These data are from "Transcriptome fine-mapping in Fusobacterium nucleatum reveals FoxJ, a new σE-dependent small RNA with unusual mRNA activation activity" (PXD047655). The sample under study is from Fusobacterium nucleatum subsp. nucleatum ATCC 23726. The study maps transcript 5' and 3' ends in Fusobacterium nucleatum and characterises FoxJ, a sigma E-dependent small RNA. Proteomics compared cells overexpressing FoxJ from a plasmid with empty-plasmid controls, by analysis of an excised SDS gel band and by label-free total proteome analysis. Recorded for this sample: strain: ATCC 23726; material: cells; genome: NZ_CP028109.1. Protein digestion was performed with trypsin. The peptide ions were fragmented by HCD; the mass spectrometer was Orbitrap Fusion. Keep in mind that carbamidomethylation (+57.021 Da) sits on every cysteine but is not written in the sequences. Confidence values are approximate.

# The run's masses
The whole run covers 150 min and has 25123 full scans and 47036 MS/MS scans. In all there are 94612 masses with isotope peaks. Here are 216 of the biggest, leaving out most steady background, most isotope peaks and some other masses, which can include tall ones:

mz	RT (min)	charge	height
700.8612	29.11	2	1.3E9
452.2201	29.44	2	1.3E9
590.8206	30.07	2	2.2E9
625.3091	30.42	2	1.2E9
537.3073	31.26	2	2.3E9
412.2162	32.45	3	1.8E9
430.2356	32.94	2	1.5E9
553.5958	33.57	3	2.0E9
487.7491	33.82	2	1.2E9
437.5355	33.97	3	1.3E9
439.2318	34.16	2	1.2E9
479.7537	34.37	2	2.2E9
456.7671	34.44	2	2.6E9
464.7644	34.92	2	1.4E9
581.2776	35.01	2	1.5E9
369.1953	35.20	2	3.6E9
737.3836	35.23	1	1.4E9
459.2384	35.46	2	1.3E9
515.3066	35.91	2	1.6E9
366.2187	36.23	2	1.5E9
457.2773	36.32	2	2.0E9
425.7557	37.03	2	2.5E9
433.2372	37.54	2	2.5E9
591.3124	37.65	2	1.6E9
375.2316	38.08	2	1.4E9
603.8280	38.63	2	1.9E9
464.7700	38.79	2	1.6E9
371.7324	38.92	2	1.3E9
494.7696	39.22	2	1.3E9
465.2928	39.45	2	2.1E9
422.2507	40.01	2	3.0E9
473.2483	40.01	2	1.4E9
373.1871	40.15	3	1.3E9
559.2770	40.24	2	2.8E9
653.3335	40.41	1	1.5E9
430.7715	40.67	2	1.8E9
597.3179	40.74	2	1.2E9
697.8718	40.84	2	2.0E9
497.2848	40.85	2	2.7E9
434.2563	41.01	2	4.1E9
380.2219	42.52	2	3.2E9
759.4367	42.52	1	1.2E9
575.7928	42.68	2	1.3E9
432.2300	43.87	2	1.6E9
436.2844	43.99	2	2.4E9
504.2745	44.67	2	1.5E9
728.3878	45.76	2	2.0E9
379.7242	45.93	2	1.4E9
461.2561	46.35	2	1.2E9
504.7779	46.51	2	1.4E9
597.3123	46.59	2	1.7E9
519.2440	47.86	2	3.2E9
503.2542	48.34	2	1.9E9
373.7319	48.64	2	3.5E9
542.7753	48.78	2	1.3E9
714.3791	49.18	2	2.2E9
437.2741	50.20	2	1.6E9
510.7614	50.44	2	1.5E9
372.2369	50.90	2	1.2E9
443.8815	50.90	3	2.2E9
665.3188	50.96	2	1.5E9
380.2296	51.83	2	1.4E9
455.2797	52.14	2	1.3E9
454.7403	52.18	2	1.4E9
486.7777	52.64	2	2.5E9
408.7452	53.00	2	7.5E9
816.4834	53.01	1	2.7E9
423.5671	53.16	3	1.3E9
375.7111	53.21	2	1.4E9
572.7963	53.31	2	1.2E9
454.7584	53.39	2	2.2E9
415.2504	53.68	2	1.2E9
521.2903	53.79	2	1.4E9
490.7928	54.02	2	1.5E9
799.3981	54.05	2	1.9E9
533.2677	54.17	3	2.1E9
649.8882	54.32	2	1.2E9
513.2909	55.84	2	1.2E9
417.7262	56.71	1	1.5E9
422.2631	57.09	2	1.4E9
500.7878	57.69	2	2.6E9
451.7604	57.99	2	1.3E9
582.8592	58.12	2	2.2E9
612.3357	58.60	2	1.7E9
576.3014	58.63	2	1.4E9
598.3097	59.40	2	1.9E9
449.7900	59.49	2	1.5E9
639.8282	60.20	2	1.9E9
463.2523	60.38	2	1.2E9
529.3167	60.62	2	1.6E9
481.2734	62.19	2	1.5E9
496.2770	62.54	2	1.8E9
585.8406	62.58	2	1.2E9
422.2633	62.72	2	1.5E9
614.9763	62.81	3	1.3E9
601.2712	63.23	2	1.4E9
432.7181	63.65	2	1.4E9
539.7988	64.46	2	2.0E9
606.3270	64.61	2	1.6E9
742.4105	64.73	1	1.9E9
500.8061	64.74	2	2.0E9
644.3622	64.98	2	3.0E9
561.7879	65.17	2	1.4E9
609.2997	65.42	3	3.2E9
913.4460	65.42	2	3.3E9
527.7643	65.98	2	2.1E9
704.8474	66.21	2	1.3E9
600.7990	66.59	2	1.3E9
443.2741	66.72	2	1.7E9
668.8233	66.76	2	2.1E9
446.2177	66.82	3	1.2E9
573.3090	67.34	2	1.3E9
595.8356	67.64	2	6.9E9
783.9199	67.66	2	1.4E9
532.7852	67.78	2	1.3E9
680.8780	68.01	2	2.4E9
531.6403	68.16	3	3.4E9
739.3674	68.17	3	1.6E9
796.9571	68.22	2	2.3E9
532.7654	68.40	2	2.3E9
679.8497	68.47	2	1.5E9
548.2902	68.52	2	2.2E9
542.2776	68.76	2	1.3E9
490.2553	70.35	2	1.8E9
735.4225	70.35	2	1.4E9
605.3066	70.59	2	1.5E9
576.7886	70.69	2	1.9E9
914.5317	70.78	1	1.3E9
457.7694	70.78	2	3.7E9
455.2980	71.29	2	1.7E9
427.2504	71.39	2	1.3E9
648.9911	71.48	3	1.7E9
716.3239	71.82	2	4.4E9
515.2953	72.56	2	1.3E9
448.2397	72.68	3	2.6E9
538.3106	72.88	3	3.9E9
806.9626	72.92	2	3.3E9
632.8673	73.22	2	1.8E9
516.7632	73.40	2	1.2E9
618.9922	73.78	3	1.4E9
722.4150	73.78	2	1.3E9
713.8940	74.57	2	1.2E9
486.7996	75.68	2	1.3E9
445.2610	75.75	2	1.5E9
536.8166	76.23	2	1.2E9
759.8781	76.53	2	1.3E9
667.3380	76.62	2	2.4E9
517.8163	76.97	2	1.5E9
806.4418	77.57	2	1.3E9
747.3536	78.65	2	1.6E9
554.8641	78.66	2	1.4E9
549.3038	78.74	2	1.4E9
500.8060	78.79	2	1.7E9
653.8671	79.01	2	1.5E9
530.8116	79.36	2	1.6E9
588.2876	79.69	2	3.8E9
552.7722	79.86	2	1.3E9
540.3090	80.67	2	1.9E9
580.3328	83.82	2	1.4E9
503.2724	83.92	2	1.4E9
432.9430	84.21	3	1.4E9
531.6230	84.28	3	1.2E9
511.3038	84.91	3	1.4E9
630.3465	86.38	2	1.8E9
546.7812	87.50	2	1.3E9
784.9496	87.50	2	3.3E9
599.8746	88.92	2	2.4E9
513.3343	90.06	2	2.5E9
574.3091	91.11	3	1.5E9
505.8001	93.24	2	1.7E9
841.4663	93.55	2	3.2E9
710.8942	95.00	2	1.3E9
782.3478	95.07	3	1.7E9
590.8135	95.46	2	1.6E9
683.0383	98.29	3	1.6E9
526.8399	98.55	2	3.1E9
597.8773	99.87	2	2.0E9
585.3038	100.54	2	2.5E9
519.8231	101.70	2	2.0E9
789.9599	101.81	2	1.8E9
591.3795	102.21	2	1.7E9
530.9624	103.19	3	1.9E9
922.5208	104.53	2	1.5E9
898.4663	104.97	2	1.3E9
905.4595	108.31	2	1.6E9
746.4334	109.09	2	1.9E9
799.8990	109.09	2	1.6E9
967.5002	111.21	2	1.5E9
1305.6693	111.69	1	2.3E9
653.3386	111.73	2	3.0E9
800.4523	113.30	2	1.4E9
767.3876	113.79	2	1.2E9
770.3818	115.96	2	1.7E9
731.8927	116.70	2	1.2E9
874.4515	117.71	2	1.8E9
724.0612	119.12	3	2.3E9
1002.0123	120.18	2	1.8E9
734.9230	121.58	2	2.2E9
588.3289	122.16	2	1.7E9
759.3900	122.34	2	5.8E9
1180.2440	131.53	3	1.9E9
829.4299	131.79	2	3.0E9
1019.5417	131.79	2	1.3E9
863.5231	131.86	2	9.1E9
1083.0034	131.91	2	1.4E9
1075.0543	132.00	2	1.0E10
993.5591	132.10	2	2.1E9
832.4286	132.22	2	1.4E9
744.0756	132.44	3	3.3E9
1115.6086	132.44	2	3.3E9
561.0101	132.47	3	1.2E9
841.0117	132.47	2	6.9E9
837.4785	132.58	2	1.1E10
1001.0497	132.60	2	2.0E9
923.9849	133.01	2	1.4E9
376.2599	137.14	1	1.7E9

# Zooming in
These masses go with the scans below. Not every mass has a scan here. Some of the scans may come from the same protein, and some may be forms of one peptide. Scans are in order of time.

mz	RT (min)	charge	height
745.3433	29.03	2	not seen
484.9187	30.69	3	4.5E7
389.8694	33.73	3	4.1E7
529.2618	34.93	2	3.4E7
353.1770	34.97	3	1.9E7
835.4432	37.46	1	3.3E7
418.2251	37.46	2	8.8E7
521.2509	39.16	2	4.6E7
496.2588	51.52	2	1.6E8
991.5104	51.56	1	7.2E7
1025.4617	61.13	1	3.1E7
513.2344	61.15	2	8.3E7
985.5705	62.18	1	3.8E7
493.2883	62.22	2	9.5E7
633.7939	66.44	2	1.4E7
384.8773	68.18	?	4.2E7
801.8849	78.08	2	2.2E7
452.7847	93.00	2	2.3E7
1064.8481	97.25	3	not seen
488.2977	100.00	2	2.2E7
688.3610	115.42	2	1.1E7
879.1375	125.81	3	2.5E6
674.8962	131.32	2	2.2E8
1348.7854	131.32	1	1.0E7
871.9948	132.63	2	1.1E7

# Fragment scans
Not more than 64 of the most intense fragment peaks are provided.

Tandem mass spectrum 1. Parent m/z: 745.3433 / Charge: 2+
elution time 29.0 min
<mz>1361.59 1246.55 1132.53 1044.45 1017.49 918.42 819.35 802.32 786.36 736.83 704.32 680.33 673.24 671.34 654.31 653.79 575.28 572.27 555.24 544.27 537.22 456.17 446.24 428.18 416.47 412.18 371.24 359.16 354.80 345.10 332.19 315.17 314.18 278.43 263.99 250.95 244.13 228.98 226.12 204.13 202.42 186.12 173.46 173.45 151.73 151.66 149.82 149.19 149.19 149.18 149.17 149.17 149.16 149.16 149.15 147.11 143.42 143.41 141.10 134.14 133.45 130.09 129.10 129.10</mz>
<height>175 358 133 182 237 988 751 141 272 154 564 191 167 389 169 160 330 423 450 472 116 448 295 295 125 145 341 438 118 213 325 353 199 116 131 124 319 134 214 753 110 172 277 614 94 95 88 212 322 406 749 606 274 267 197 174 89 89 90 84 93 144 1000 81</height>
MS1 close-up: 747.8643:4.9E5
Annotation: y_1-H2O at 129.10, y_1-NH3 at 130.09, y_1 at 147.11, y_2-H2O at 186.12, y_2 at 204.13, b_2-H2O at 226.12, b_2 at 244.13, y_3-H2O at 314.18, y_3-NH3 at 315.17, y_3 at 332.19, internal DDN at 345.10, b_3 at 359.16, y_4 at 446.24, b_4-NH3 at 456.17, a_5 at 544.27, b_5-NH3 at 555.24, b_5 at 572.27, y_5 at 575.28, b_6-NH3 at 654.31, b_6 at 671.34, y_6 at 704.32, precursor-NH3²⁺ at 736.83, b_7 at 786.36, y_7-NH3 at 802.32, y_7 at 819.35, y_8 at 918.42, y_9 at 1017.49, b_9 at 1044.45, y_11 at 1246.55, y_12 at 1361.59
Assignment: KDDNVVDEENQGK
How sure: high, 99%
Source protein: Chloride transporter, ClC family (HMPREF0397_2004, D5RFL9)

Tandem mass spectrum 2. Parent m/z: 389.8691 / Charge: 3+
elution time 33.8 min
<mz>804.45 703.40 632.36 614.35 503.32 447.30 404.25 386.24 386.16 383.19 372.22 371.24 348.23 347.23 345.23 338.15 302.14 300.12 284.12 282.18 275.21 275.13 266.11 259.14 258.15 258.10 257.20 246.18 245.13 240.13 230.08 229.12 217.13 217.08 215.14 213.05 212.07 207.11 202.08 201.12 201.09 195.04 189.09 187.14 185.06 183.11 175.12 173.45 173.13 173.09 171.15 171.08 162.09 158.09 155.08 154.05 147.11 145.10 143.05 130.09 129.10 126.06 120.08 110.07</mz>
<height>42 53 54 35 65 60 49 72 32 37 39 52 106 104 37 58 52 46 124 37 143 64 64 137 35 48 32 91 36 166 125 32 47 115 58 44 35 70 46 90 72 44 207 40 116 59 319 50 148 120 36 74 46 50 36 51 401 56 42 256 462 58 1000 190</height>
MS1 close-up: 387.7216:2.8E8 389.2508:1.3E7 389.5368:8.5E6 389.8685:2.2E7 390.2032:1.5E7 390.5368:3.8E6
Annotation: immonium F at 120.08, y_1-H2O at 129.10, y_1-NH3 at 130.09, y_1 at 147.11, a_2 at 207.11, y_2-H2O at 257.20, y_2 at 275.21, internal ETA-H2O at 284.12, internal ETA at 302.14, y_3-H2O at 386.24, y_3 at 404.25, y_4 at 503.32, y_5-H2O at 614.35, y_5 at 632.36, y_6 at 703.40, y_7 at 804.45
Assignment: FSETAEVEKK
How sure: high, 99%
Source protein: Translation initiation factor IF-3 (infC, Q8R5Y3)

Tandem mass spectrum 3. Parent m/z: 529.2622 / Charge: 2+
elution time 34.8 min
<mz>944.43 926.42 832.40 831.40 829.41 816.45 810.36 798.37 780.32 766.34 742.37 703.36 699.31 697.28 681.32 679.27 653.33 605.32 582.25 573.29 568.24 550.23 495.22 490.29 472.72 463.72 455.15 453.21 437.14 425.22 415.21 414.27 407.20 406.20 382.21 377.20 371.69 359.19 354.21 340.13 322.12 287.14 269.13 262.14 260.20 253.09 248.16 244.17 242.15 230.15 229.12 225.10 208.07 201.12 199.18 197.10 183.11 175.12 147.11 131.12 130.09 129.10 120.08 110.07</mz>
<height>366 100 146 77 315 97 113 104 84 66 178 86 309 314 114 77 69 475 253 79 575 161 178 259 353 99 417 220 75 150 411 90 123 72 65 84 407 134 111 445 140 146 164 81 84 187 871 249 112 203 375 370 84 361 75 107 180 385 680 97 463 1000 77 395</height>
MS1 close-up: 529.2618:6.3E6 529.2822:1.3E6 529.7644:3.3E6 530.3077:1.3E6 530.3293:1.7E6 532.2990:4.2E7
Annotation: immonium H at 110.07, y_1-H2O at 129.10, y_1-NH3 at 130.09, y_1 at 147.11, internal SH-CO at 197.10, a_2 at 201.12, internal SH at 225.10, b_2 at 229.12, y_2-H2O at 230.15, y_2 at 248.16, internal HD at 253.09, internal DSH-H2O at 322.12, internal DSH at 340.13, y_3-H2O at 359.19, y_6²⁺ at 371.69, y_3 at 377.20, y_7-H2O²⁺ at 406.20, y_7²⁺ at 415.21, a_4 at 425.22, b_4 at 453.21, internal DSHD at 455.15, y_8-H2O²⁺ at 463.72, y_8²⁺ at 472.72, y_4 at 490.29, internal HDLE at 495.22, b_5-H2O at 550.23, b_5 at 568.24, y_5 at 605.32, a_6 at 653.33, b_6 at 681.32, y_6 at 742.37, b_7 at 810.36, y_7 at 829.41, y_8-H2O at 926.42, y_8 at 944.43
Assignment: IDSHDLETK
How sure: high, 99%
Source protein: Translation initiation factor IF-3 (infC, Q8R5Y3)

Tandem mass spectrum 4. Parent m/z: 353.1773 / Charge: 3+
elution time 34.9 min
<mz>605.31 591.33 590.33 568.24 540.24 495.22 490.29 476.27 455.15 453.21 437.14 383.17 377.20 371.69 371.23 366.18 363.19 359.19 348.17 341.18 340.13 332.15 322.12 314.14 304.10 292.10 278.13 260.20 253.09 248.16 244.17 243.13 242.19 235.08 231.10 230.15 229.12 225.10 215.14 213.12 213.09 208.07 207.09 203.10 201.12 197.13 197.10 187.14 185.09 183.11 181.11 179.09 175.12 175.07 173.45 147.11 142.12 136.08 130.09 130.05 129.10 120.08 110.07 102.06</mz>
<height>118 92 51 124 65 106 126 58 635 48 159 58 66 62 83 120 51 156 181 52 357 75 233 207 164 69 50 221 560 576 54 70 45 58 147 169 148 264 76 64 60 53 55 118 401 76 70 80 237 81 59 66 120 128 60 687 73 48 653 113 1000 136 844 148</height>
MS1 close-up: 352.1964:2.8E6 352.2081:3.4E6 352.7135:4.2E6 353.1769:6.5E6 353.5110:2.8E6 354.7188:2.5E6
Same neutral mass as scan 3, in a different charge state and at about the same time. The peaks in common include scan 3's b_4, b_5, y_1, y_2, y_3, y_4, y_5 and y_6²⁺.
Annotation: immonium E at 102.06, immonium H at 110.07, y_1-H2O at 129.10, y_1-NH3 at 130.09, y_1 at 147.11, a_2 at 201.12, b_2 at 229.12, y_2-H2O at 230.15, y_2 at 248.16, internal DSH-H2O at 322.12, internal DSH at 340.13, y_3-H2O at 359.19, internal HDL at 366.18, y_6²⁺ at 371.69, y_3 at 377.20, b_4 at 453.21, internal DSHD at 455.15, y_4 at 490.29, internal HDLE at 495.22, a_5 at 540.24, b_5 at 568.24, y_5 at 605.31
Assignment: IDSHDLETK
How sure: high, 99%
Source protein: Translation initiation factor IF-3 (infC, Q8R5Y3)

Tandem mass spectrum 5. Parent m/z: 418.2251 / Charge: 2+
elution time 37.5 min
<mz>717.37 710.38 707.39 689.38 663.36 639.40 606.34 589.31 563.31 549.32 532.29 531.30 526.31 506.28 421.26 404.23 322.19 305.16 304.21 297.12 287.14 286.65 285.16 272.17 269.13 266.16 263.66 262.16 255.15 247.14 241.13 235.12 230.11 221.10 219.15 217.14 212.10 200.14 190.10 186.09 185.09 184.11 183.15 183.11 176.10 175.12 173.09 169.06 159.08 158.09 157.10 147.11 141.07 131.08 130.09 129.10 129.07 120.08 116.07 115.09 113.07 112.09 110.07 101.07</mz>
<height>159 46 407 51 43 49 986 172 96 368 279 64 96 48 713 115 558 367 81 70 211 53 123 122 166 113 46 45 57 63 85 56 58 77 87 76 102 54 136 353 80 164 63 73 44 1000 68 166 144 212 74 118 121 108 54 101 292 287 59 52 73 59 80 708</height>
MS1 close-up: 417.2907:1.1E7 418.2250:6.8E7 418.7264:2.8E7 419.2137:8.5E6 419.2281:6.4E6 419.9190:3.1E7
Annotation: a_2 at 101.07, immonium R-NH3 at 112.09, immonium F at 120.08, b_2 at 129.07, internal TG-CO at 131.08, internal TG-H2O at 141.07, y_1-NH3 at 158.09, internal TG at 159.08, internal AT at 173.09, y_1 at 175.12, internal GQ at 186.09, b_3-H2O at 212.10, internal VF-CO at 219.15, b_3 at 230.11, internal VF at 247.14, b_4-H2O at 269.13, internal GQV at 285.16, b_4 at 287.14, y_2-NH3 at 305.16, y_2 at 322.19, y_3-NH3 at 404.23, y_3 at 421.26, y_4-H2O at 531.30, y_4-NH3 at 532.29, y_4 at 549.32, y_5-NH3 at 589.31, y_5 at 606.34, y_6-H2O at 689.38, y_6 at 707.39
Assignment: GATGQVFR
How sure: high, 99%
Source protein: Probable cytosol aminopeptidase (pepA, Q8RHT8)

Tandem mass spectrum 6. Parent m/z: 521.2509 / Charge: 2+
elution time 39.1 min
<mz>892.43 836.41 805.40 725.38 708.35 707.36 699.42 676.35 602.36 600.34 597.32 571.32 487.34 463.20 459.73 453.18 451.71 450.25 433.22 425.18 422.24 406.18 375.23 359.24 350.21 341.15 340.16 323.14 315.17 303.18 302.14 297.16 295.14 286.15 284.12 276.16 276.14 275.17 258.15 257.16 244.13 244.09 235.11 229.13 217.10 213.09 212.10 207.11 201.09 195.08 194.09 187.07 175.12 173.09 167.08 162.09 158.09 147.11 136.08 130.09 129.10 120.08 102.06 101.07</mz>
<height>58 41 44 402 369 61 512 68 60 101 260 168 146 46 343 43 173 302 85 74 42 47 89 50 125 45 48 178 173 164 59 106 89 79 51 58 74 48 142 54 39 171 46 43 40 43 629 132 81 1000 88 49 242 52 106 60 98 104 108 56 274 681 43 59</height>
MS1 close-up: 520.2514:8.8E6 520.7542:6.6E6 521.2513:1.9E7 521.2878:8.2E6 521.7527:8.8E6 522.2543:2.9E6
Annotation: immonium E at 102.06, immonium F at 120.08, y_1-H2O at 129.10, y_1-NH3 at 130.09, y_1 at 147.11, a_2 at 207.11, b_2-H2O at 217.10, b_2 at 235.11, y_2-H2O at 258.15, y_2 at 276.16, y_3 at 375.23, y_6 at 676.35, y_7 at 805.40, y_8 at 892.43
Assignment: FSETAEVEK selected as M+2
How sure: fairly high, 90%
Source protein: Translation initiation factor IF-3 (infC, Q8R5Y3)

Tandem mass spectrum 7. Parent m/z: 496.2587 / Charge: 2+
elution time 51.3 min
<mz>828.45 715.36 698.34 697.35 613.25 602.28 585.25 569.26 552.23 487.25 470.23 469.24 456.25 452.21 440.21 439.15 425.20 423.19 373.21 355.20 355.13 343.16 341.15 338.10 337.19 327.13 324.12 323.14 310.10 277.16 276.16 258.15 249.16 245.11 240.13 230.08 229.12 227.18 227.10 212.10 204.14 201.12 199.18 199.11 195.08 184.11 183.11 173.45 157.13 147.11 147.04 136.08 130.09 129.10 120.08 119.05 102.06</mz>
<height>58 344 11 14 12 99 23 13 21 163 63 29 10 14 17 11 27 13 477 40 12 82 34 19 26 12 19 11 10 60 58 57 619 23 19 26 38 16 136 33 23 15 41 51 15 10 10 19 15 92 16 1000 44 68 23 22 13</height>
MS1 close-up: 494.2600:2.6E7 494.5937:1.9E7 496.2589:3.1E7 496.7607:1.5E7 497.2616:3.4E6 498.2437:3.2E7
Annotation: immonium E at 102.06, y_1-H2O at 129.10, y_1-NH3 at 130.09, immonium Y at 136.08, y_1 at 147.11, internal NP-CO at 184.11, internal PE-CO at 199.11, internal IL-CO at 199.18, internal LD-CO at 201.12, internal NP at 212.10, internal PE at 227.10, internal IL at 227.18, internal LD at 229.12, internal DN at 230.08, a_2 at 249.16, y_2-H2O at 258.15, y_2 at 276.16, b_2 at 277.16, internal NPE-H2O at 323.14, internal DNP at 327.13, internal NPE at 341.15, internal LDN at 343.16, y_3-H2O at 355.20, y_3 at 373.21, internal LDNP at 440.21, internal ILDN at 456.25, y_4-H2O at 469.24, y_4-NH3 at 470.23, y_4 at 487.25, y_5-NH3 at 585.25, y_5 at 602.28, y_6-H2O at 697.35, y_6 at 715.36, y_7 at 828.45
Assignment: YILDNPEK
How sure: high, 99%
Source protein: Uncharacterized protein (HMPREF0397_0561, D5RBH6)

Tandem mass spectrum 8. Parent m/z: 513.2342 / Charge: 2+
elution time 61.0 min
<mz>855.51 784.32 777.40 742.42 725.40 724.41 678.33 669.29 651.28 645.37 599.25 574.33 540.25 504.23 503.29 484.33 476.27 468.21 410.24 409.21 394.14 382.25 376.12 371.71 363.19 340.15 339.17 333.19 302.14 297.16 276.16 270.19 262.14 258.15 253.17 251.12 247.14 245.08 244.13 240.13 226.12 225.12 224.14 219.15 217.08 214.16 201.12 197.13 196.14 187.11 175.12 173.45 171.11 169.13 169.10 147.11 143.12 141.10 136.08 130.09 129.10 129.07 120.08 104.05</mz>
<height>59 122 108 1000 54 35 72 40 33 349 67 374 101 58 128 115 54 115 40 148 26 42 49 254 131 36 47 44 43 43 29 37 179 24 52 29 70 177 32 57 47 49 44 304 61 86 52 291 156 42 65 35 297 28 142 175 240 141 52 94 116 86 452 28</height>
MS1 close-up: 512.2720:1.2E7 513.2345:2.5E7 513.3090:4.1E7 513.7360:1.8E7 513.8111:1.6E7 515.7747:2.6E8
Annotation: immonium M at 104.05, immonium F at 120.08, y_1-H2O at 129.10, y_1-NH3 at 130.09, y_1 at 147.11, a_2 at 214.16, b_2-H2O at 224.14, b_2-NH3 at 225.12, y_2-H2O at 244.13, y_2 at 262.14, b_3-H2O at 339.17, b_3-NH3 at 340.15, internal DEM at 376.12, internal MFD at 394.14, y_3 at 409.21, b_4-H2O at 468.21, precursor-H2O²⁺ at 504.23, y_4 at 540.25, b_5-H2O at 599.25, y_5-H2O at 651.28, y_5 at 669.29, y_6 at 784.32
Assignment: QIDEMFDK
How sure: high, 99%
Source protein: Uncharacterized protein (HMPREF0397_0561, D5RBH6)
Likely interfering peptide: AVIPAAGLGTR (2+), giving b_2 at 171.11, y_1 at 175.12, y_3 at 333.19, y_5 at 503.29, y_6 at 574.33, y_7 at 645.37, y_8 at 742.42, y_9 at 855.51

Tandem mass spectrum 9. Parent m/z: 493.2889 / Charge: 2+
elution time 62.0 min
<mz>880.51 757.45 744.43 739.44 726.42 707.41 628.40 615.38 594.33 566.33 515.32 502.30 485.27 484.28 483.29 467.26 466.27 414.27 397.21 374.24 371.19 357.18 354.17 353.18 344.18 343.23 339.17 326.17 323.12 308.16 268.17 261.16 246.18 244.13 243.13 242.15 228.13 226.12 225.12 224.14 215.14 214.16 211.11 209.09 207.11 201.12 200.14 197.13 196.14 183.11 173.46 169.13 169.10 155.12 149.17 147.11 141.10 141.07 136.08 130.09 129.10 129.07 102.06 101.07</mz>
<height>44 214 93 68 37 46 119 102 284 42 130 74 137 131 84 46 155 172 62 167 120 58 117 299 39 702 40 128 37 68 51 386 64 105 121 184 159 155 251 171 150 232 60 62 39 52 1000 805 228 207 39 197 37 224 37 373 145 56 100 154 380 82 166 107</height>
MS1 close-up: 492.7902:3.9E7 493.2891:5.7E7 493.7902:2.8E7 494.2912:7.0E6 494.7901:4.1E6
Annotation: a_1 at 101.07, immonium E at 102.06, y_1-H2O at 129.10, y_1-NH3 at 130.09, y_1 at 147.11, a_2 at 214.16, b_2-H2O at 224.14, b_2-NH3 at 225.12, b_2 at 242.15, y_2-NH3 at 244.13, y_2 at 261.16, b_3-H2O at 353.18, b_3-NH3 at 354.17, b_3 at 371.19, y_3 at 374.24, b_4-H2O at 466.27, y_4-NH3 at 485.27, y_4 at 502.30, b_5-H2O at 594.33, y_5 at 615.38, b_6-H2O at 707.41, y_6-H2O at 726.42, y_6 at 744.43
Assignment: QLELQINK
How sure: high, 99%
Source protein: Uncharacterized protein (HMPREF0397_0561, D5RBH6)
Likely interfering peptide: NIELTAPVK (2+), giving b_2 at 228.13, y_2 at 246.18, y_3 at 343.23, b_3 at 357.18, y_4 at 414.27, y_5 at 515.32, y_6 at 628.40, y_7 at 757.45

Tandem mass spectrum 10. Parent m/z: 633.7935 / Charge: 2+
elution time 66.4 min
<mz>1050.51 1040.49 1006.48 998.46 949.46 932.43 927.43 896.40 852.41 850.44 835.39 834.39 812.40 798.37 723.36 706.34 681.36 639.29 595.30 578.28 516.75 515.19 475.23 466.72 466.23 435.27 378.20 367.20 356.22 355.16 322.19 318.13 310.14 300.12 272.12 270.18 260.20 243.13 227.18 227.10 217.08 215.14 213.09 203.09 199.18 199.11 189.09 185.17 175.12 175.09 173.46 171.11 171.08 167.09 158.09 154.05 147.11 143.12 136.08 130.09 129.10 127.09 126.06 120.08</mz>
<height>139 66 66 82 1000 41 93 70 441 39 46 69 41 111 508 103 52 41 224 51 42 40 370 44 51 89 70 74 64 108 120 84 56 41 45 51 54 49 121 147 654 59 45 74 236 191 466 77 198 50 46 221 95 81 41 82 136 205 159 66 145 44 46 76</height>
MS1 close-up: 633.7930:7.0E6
Annotation: immonium F at 120.08, y_1-NH3 at 158.09, internal TP-CO at 171.11, y_1 at 175.12, a_2 at 189.09, internal TP at 199.11, b_2 at 217.08, internal PE at 227.10, b_3-H2O at 300.12, b_3 at 318.13, y_2 at 322.19, internal PEQ at 355.16, y_3 at 435.27, y_7-H2O²⁺ at 466.23, y_7-NH3²⁺ at 466.72, y_7²⁺ at 475.23, internal PEQC at 515.19, y_8-H2O²⁺ at 516.75, y_4-NH3 at 578.28, y_4 at 595.30, y_5-NH3 at 706.34, y_5 at 723.36, y_6-H2O at 834.39, y_6 at 852.41, y_7-NH3 at 932.43, y_7 at 949.46, y_8 at 1050.51
Assignment: SETPEQCLFR
How sure: high, 99%
Source protein: Putative mutator MutT protein (HMPREF0397_2050, D5RFR5)

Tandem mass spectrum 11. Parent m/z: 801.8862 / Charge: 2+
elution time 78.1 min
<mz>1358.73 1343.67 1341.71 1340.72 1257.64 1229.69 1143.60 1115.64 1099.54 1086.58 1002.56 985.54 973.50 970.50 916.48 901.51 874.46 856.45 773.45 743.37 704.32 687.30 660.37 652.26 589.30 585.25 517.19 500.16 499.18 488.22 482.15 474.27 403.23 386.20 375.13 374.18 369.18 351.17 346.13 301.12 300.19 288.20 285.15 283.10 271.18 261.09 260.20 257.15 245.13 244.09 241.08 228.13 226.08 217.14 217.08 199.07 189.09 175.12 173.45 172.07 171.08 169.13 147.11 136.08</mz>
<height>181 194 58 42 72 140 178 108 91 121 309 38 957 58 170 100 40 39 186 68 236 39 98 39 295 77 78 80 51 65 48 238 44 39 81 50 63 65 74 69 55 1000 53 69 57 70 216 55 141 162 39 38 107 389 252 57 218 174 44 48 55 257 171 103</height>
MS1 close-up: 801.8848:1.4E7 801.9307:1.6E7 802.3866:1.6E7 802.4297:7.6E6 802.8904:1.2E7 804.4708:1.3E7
Annotation: internal NG at 172.07, y_1 at 175.12, a_2 at 189.09, b_2-H2O at 199.07, b_2 at 217.08, internal EN-H2O at 226.08, internal GLG at 228.13, internal EN at 244.09, y_2-NH3 at 271.18, internal ENG-H2O at 283.10, y_2 at 288.20, internal ENG at 301.12, b_3 at 346.13, y_3-NH3 at 386.20, y_3 at 403.23, y_4 at 474.27, b_5-H2O at 499.18, b_5-NH3 at 500.16, b_5 at 517.19, y_5 at 589.30, b_7 at 687.30, y_6 at 704.32, y_8 at 916.48, y_9 at 973.50, y_10 at 1086.58, y_11 at 1143.60, y_12 at 1257.64
Assignment: SEENGLGIVDDADLR
How sure: high, 99%
Source protein: Uncharacterized protein (HMPREF0397_0561, D5RBH6)

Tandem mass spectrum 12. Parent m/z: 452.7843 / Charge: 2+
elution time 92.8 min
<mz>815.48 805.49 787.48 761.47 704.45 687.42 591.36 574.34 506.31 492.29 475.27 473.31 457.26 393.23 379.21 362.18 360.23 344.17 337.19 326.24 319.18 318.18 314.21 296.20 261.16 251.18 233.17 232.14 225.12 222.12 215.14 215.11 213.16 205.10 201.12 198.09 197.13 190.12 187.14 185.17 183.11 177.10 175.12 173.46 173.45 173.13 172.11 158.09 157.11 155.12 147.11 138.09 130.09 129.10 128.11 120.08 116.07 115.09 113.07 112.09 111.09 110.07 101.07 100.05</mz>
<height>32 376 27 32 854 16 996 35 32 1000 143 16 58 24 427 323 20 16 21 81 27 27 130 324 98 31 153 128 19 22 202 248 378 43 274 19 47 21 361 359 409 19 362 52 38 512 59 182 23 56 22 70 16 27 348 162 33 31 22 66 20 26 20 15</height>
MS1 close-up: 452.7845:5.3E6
Annotation: immonium R-NH3 at 112.09, immonium F at 120.08, y_1-H2O at 157.11, y_1-NH3 at 158.09, a_2 at 173.13, y_1 at 175.12, internal FG-CO at 177.10, b_2-H2O at 183.11, internal LV-CO at 185.17, internal TL-CO at 187.14, internal TL-H2O at 197.13, b_2 at 201.12, internal FG at 205.10, internal LV at 213.16, y_2-NH3 at 215.11, internal TL at 215.14, y_2 at 232.14, internal LF-CO at 233.17, internal LF at 261.16, b_3-H2O at 296.20, b_3 at 314.21, internal LFG at 318.18, internal LVL at 326.24, internal VLF at 360.23, y_3-NH3 at 362.18, y_3 at 379.21, internal LVLF at 473.31, y_4-NH3 at 475.27, y_4 at 492.29, y_5-NH3 at 574.34, y_5 at 591.36, y_6-NH3 at 687.42, y_6 at 704.45, y_7-H2O at 787.48, y_7 at 805.49
Assignment: VTLVLFGR
How sure: high, 99%
Source protein: Translation initiation factor IF-3 (infC, Q8R5Y3)

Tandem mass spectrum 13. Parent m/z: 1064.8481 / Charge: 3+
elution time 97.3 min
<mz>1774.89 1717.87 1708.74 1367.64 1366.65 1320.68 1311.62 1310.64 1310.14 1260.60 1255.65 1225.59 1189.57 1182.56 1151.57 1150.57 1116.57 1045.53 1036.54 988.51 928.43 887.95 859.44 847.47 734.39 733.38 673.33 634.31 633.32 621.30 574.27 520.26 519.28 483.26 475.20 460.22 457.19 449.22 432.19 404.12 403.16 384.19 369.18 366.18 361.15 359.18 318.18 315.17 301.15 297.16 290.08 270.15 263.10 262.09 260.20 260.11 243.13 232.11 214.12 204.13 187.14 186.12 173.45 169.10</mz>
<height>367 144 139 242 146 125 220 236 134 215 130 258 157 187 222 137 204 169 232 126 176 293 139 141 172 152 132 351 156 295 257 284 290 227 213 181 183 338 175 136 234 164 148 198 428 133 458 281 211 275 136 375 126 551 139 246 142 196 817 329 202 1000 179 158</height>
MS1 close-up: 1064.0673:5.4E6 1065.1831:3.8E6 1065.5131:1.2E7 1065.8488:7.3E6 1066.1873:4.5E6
Annotation: a_2 at 186.12, y_2 at 204.13, b_2 at 214.12, internal CV-CO at 232.11, internal CV at 260.11, internal TC at 262.09, internal CE at 290.08, b_3-H2O at 297.16, y_3-NH3 at 301.15, b_3 at 315.17, y_3 at 318.18, internal CVV at 359.18, internal VTC at 361.15, internal CEN at 404.12, y_4-NH3 at 432.19, y_4 at 449.22, b_4-H2O at 457.19, internal VTCV at 460.22, b_4 at 475.20, y_5 at 520.26, b_5 at 574.27, y_6 at 621.30, b_6 at 673.33, y_7 at 734.39, y_8 at 847.47, y_16²⁺ at 859.44, y_17²⁺ at 887.95, y_11 at 1116.57, y_22²⁺ at 1189.57, y_12-NH3 at 1255.65, y_24²⁺ at 1260.60, y_25²⁺ at 1310.14, y_25²⁺ 13C at 1310.64, y_16 at 1717.87, y_17 at 1774.89
Assignment: NVTCVVAACENSIGPNAYRPGDILTAMNGK
How sure: high, 99%
Source protein: Probable cytosol aminopeptidase (pepA, Q8RHT8)
Likely interfering peptide: FDGTIEVTDDGFVVNGDSIK (2+), giving y_2 at 260.20, b_2 at 263.10, y_5 at 519.28, y_6 at 633.32, y_11 at 1150.57, y_13 at 1366.65

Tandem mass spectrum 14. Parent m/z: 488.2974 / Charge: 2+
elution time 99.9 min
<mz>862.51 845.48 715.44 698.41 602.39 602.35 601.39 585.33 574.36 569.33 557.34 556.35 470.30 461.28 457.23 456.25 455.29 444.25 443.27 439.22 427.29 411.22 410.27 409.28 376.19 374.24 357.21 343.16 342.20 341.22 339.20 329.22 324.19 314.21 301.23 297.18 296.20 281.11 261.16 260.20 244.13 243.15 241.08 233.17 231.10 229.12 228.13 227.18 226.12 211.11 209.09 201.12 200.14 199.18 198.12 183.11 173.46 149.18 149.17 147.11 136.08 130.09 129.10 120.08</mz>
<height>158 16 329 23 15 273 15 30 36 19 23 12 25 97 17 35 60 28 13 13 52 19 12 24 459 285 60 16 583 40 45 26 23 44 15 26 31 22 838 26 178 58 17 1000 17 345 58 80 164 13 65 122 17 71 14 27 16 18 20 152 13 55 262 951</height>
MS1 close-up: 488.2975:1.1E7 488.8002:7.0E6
Annotation: immonium F at 120.08, y_1-H2O at 129.10, y_1-NH3 at 130.09, y_1 at 147.11, internal LL-CO at 199.18, internal LN-CO at 200.14, internal LD-CO at 201.12, internal LL at 227.18, internal LN at 228.13, internal LD at 229.12, a_2 at 233.17, b_2-H2O at 243.15, y_2-NH3 at 244.13, b_2 at 261.16, internal LLN at 341.22, internal LDL at 342.20, y_3-NH3 at 357.21, b_3 at 374.24, internal FLD at 376.19, internal LDLL at 455.29, internal DLLN at 456.25, y_4-NH3 at 470.30, a_5 at 574.36, y_5-NH3 at 585.33, b_5 at 602.35, y_6-NH3 at 698.41, b_6 at 715.44, y_7-NH3 at 845.48, y_7 at 862.51
Assignment: IFLDLLNK
How sure: fairly high, 95%
Source protein: Putative mutator MutT protein (HMPREF0397_2050, D5RFR5)

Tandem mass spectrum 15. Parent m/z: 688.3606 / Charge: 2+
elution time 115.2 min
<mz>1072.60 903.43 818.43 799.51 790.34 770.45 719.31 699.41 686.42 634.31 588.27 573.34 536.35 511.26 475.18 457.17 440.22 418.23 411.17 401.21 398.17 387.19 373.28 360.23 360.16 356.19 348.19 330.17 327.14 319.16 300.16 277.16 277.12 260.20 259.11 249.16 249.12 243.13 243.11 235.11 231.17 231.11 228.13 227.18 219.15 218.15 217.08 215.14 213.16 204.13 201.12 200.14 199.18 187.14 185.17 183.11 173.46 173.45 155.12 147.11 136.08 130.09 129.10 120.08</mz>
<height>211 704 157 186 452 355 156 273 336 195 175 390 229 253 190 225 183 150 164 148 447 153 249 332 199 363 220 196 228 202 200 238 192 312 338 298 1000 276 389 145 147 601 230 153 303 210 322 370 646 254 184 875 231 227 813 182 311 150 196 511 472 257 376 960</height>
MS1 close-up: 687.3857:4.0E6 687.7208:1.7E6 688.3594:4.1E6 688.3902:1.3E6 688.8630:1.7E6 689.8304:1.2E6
Annotation: immonium F at 120.08, y_1-H2O at 129.10, y_1-NH3 at 130.09, immonium Y at 136.08, y_1 at 147.11, a_2 at 249.12, b_2-H2O at 259.11, y_2 at 260.20, b_2 at 277.12, internal DLA at 300.16, internal TDL at 330.17, internal LAY at 348.19, b_3-H2O at 360.16, y_3 at 373.28, internal AYY at 398.17, internal TDLA at 401.21, internal YYL at 440.22, b_4-H2O at 475.18, internal LAYY at 511.26, y_4 at 536.35, b_5-H2O at 588.27, y_5 at 699.41, y_6 at 770.45
Assignment: EFTDLAYYLIK
How sure: high, 99%
Source protein: Putative mutator MutT protein (HMPREF0397_2050, D5RFR5)
Likely interfering peptide: VIFVTGGGGSIGSELINQIAK (3+), giving b_2 at 213.16, y_2 at 218.15, b_3 at 360.23, y_5 at 573.34, y_6 at 686.42, y_7 at 799.51, y_10 at 1072.60

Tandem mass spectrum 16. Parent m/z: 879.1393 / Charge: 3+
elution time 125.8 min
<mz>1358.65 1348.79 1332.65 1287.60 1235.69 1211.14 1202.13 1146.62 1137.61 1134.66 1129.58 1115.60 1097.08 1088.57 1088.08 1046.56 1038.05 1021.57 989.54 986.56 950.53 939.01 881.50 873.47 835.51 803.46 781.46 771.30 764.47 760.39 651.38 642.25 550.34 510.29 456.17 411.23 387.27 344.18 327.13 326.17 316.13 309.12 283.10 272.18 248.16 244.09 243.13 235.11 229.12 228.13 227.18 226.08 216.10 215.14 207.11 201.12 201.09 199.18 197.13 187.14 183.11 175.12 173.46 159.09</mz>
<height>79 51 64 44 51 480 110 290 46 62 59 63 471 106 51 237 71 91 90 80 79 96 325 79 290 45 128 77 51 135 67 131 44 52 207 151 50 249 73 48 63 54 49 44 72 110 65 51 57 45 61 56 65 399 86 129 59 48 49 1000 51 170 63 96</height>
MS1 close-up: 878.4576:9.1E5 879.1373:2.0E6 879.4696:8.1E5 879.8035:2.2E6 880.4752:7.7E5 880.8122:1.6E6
Annotation: y_1 at 175.12, internal VT-H2O at 183.11, a_2 at 187.14, b_2-H2O at 197.13, internal AE at 201.09, internal VT at 201.12, b_2 at 215.14, internal TN at 216.10, internal EV at 229.12, internal IE at 243.13, b_3-H2O at 326.17, b_3 at 344.18, y_3 at 387.27, y_4 at 550.34, y_5 at 651.38, y_6 at 764.47, y_14²⁺ at 781.46, y_7 at 835.51, y_16²⁺ at 881.50, y_17²⁺ at 939.01, y_8 at 950.53, y_18²⁺ at 989.54, y_9 at 1021.57, y_19-NH3²⁺ at 1038.05, y_19²⁺ at 1046.56, y_20-H2O²⁺ at 1088.08, y_20-NH3²⁺ at 1088.57, y_20²⁺ at 1097.08, y_10 at 1134.66, y_21-H2O²⁺ at 1137.61, y_21²⁺ at 1146.62, y_22-H2O²⁺ at 1202.13, y_22²⁺ at 1211.14, y_12 at 1348.79
Assignment: TIEVTNTDAEGRLTLADALTYIVR
How sure: high, 99%
Source protein: Probable cytosol aminopeptidase (pepA, Q8RHT8)

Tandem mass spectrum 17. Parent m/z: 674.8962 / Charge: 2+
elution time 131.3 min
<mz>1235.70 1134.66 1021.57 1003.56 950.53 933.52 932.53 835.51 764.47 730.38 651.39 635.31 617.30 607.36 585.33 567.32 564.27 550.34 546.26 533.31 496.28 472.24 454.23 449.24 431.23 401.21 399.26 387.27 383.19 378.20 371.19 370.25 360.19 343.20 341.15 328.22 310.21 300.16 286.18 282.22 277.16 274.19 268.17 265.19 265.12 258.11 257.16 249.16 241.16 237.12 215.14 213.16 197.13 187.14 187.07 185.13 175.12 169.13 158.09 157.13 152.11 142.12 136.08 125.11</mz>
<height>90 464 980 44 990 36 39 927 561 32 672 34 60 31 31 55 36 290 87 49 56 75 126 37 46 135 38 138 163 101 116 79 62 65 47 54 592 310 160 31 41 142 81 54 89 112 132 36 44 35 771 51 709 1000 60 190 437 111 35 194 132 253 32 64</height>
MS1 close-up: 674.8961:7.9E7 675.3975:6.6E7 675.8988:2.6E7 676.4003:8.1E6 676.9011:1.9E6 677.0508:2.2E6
Compared with scan 16, the neutral mass is about 1286.62 Da lighter. Shared peaks include scan 16's y_3, y_4, y_5, y_6, y_7, y_8, y_9 and y_10.
Annotation: immonium Y at 136.08, internal LA-CO at 157.13, y_1-NH3 at 158.09, y_1 at 175.12, internal LA at 185.13, internal AD at 187.07, a_2 at 187.14, b_2-H2O at 197.13, internal IV at 213.16, b_2 at 215.14, internal TY-CO at 237.12, internal YI-CO at 249.16, y_2-NH3 at 257.16, internal ADA at 258.11, internal TY at 265.12, internal TLA-H2O at 268.17, y_2 at 274.19, internal YI at 277.16, internal TLA at 286.18, internal LAD at 300.16, b_3-H2O at 310.21, b_3 at 328.22, internal LTY-H2O at 360.19, y_3-NH3 at 370.25, internal LADA at 371.19, internal LTY at 378.20, y_3 at 387.27, b_4 at 399.26, internal TLAD at 401.21, internal ALTY at 449.24, b_5-H2O at 496.28, y_4-NH3 at 533.31, y_4 at 550.34, b_6-H2O at 567.32, b_6 at 585.33, y_5 at 651.39, y_6 at 764.47, y_7 at 835.51, y_8-H2O at 932.53, y_8-NH3 at 933.52, y_8 at 950.53, y_9-H2O at 1003.56, y_9 at 1021.57, y_10 at 1134.66, y_11 at 1235.70
Assignment: LTLADALTYIVR
How sure: high, 99%
Source protein: Probable cytosol aminopeptidase (pepA, Q8RHT8)

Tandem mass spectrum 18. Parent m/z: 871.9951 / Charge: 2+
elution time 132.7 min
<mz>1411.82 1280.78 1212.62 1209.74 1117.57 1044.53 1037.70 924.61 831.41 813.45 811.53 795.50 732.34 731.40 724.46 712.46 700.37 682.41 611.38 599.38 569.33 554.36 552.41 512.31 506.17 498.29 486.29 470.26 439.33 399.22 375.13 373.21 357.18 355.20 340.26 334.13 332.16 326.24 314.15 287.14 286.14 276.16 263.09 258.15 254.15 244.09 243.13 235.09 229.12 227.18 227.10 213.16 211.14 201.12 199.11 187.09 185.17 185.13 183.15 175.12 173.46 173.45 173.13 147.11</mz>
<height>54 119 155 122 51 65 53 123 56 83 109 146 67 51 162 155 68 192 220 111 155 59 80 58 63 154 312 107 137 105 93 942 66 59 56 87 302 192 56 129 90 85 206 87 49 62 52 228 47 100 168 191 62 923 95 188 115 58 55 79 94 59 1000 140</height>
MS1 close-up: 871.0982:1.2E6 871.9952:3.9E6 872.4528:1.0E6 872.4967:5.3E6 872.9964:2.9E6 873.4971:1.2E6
Annotation: y_1 at 147.11, a_2 at 173.13, internal LP-CO at 183.15, internal LV-CO at 185.17, internal PE-CO at 199.11, b_2 at 201.12, internal LP at 211.14, internal LV at 213.16, internal PE at 227.10, internal IL at 227.18, internal DI at 229.12, internal MM-CO at 235.09, internal AGD at 244.09, y_2-H2O at 258.15, internal MM at 263.09, y_2 at 276.16, internal GDI at 286.14, b_3-H2O at 314.15, internal ILV at 326.24, b_3 at 332.16, internal MMA at 334.13, internal LLL at 340.26, y_3-H2O at 355.20, internal AGDI at 357.18, y_3 at 373.21, internal MAGD at 375.13, internal GDIL at 399.22, internal ILVL at 439.33, y_4 at 486.29, y_5 at 599.38, y_6 at 712.46, y_7 at 811.53, y_8 at 924.61, y_9 at 1037.70, y_11 at 1209.74, y_12 at 1280.78, y_13 at 1411.82
Assignment: TVMMAGDILVLLLPEK
How sure: high, 99%
Source protein: Chloride transporter, ClC family (HMPREF0397_2004, D5RFL9)

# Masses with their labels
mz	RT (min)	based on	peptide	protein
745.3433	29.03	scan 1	KDDNVVDEENQGK	Chloride transporter, ClC family (D5RFL9)
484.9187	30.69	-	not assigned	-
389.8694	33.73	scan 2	FSETAEVEKK	infC
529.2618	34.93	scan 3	IDSHDLETK	infC
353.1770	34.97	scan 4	IDSHDLETK	infC
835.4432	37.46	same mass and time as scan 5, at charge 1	GATGQVFR	pepA
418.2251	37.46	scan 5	GATGQVFR	pepA
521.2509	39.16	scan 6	FSETAEVEK selected as M+2	infC
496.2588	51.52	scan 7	YILDNPEK	Uncharacterized protein (D5RBH6)
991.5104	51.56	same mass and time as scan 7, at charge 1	YILDNPEK	Uncharacterized protein (D5RBH6)
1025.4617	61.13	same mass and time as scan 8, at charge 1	QIDEMFDK	Uncharacterized protein (D5RBH6)
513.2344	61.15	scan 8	QIDEMFDK	Uncharacterized protein (D5RBH6)
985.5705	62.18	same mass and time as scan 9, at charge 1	QLELQINK	Uncharacterized protein (D5RBH6)
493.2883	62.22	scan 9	QLELQINK	Uncharacterized protein (D5RBH6)
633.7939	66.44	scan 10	SETPEQCLFR	Putative mutator MutT protein (D5RFR5)
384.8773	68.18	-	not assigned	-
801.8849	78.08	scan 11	SEENGLGIVDDADLR	Uncharacterized protein (D5RBH6)
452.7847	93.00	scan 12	VTLVLFGR	infC
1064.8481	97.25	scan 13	NVTCVVAACENSIGPNAYRPGDILTAMNGK	pepA
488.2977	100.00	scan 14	IFLDLLNK	Putative mutator MutT protein (D5RFR5)
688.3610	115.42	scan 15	EFTDLAYYLIK	Putative mutator MutT protein (D5RFR5)
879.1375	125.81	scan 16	TIEVTNTDAEGRLTLADALTYIVR	pepA
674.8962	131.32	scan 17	LTLADALTYIVR	pepA
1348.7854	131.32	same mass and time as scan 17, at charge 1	LTLADALTYIVR	pepA
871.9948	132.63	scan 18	TVMMAGDILVLLLPEK	Chloride transporter, ClC family (D5RFL9)

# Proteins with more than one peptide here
- Scans 1 and 18: 2 peptides of Chloride transporter, ClC family (HMPREF0397_2004, D5RFL9). These scans cover residues 433-445 and 490-505 of its 521 residues.
- Scans 2, 3, 4, 6 and 12: 4 peptides of Translation initiation factor IF-3 (infC, Q8R5Y3). These scans cover residues 113-121, 137-144 and 163-172 of its 188 residues.
- Scans 5, 13, 16 and 17: 4 peptides of Probable cytosol aminopeptidase (pepA, Q8RHT8). These scans cover residues 289-342 and 460-467 of its 478 residues.
- Scans 7, 8, 9 and 11: 4 peptides of Uncharacterized protein (HMPREF0397_0561, D5RBH6). These scans cover residues 19-33, 65-80 and 84-91 of its 132 residues.
- Scans 10, 14 and 15: 3 peptides of Putative mutator MutT protein (HMPREF0397_2050, D5RFR5). These scans cover residues 41-50, 120-127 and 229-239 of its 252 residues.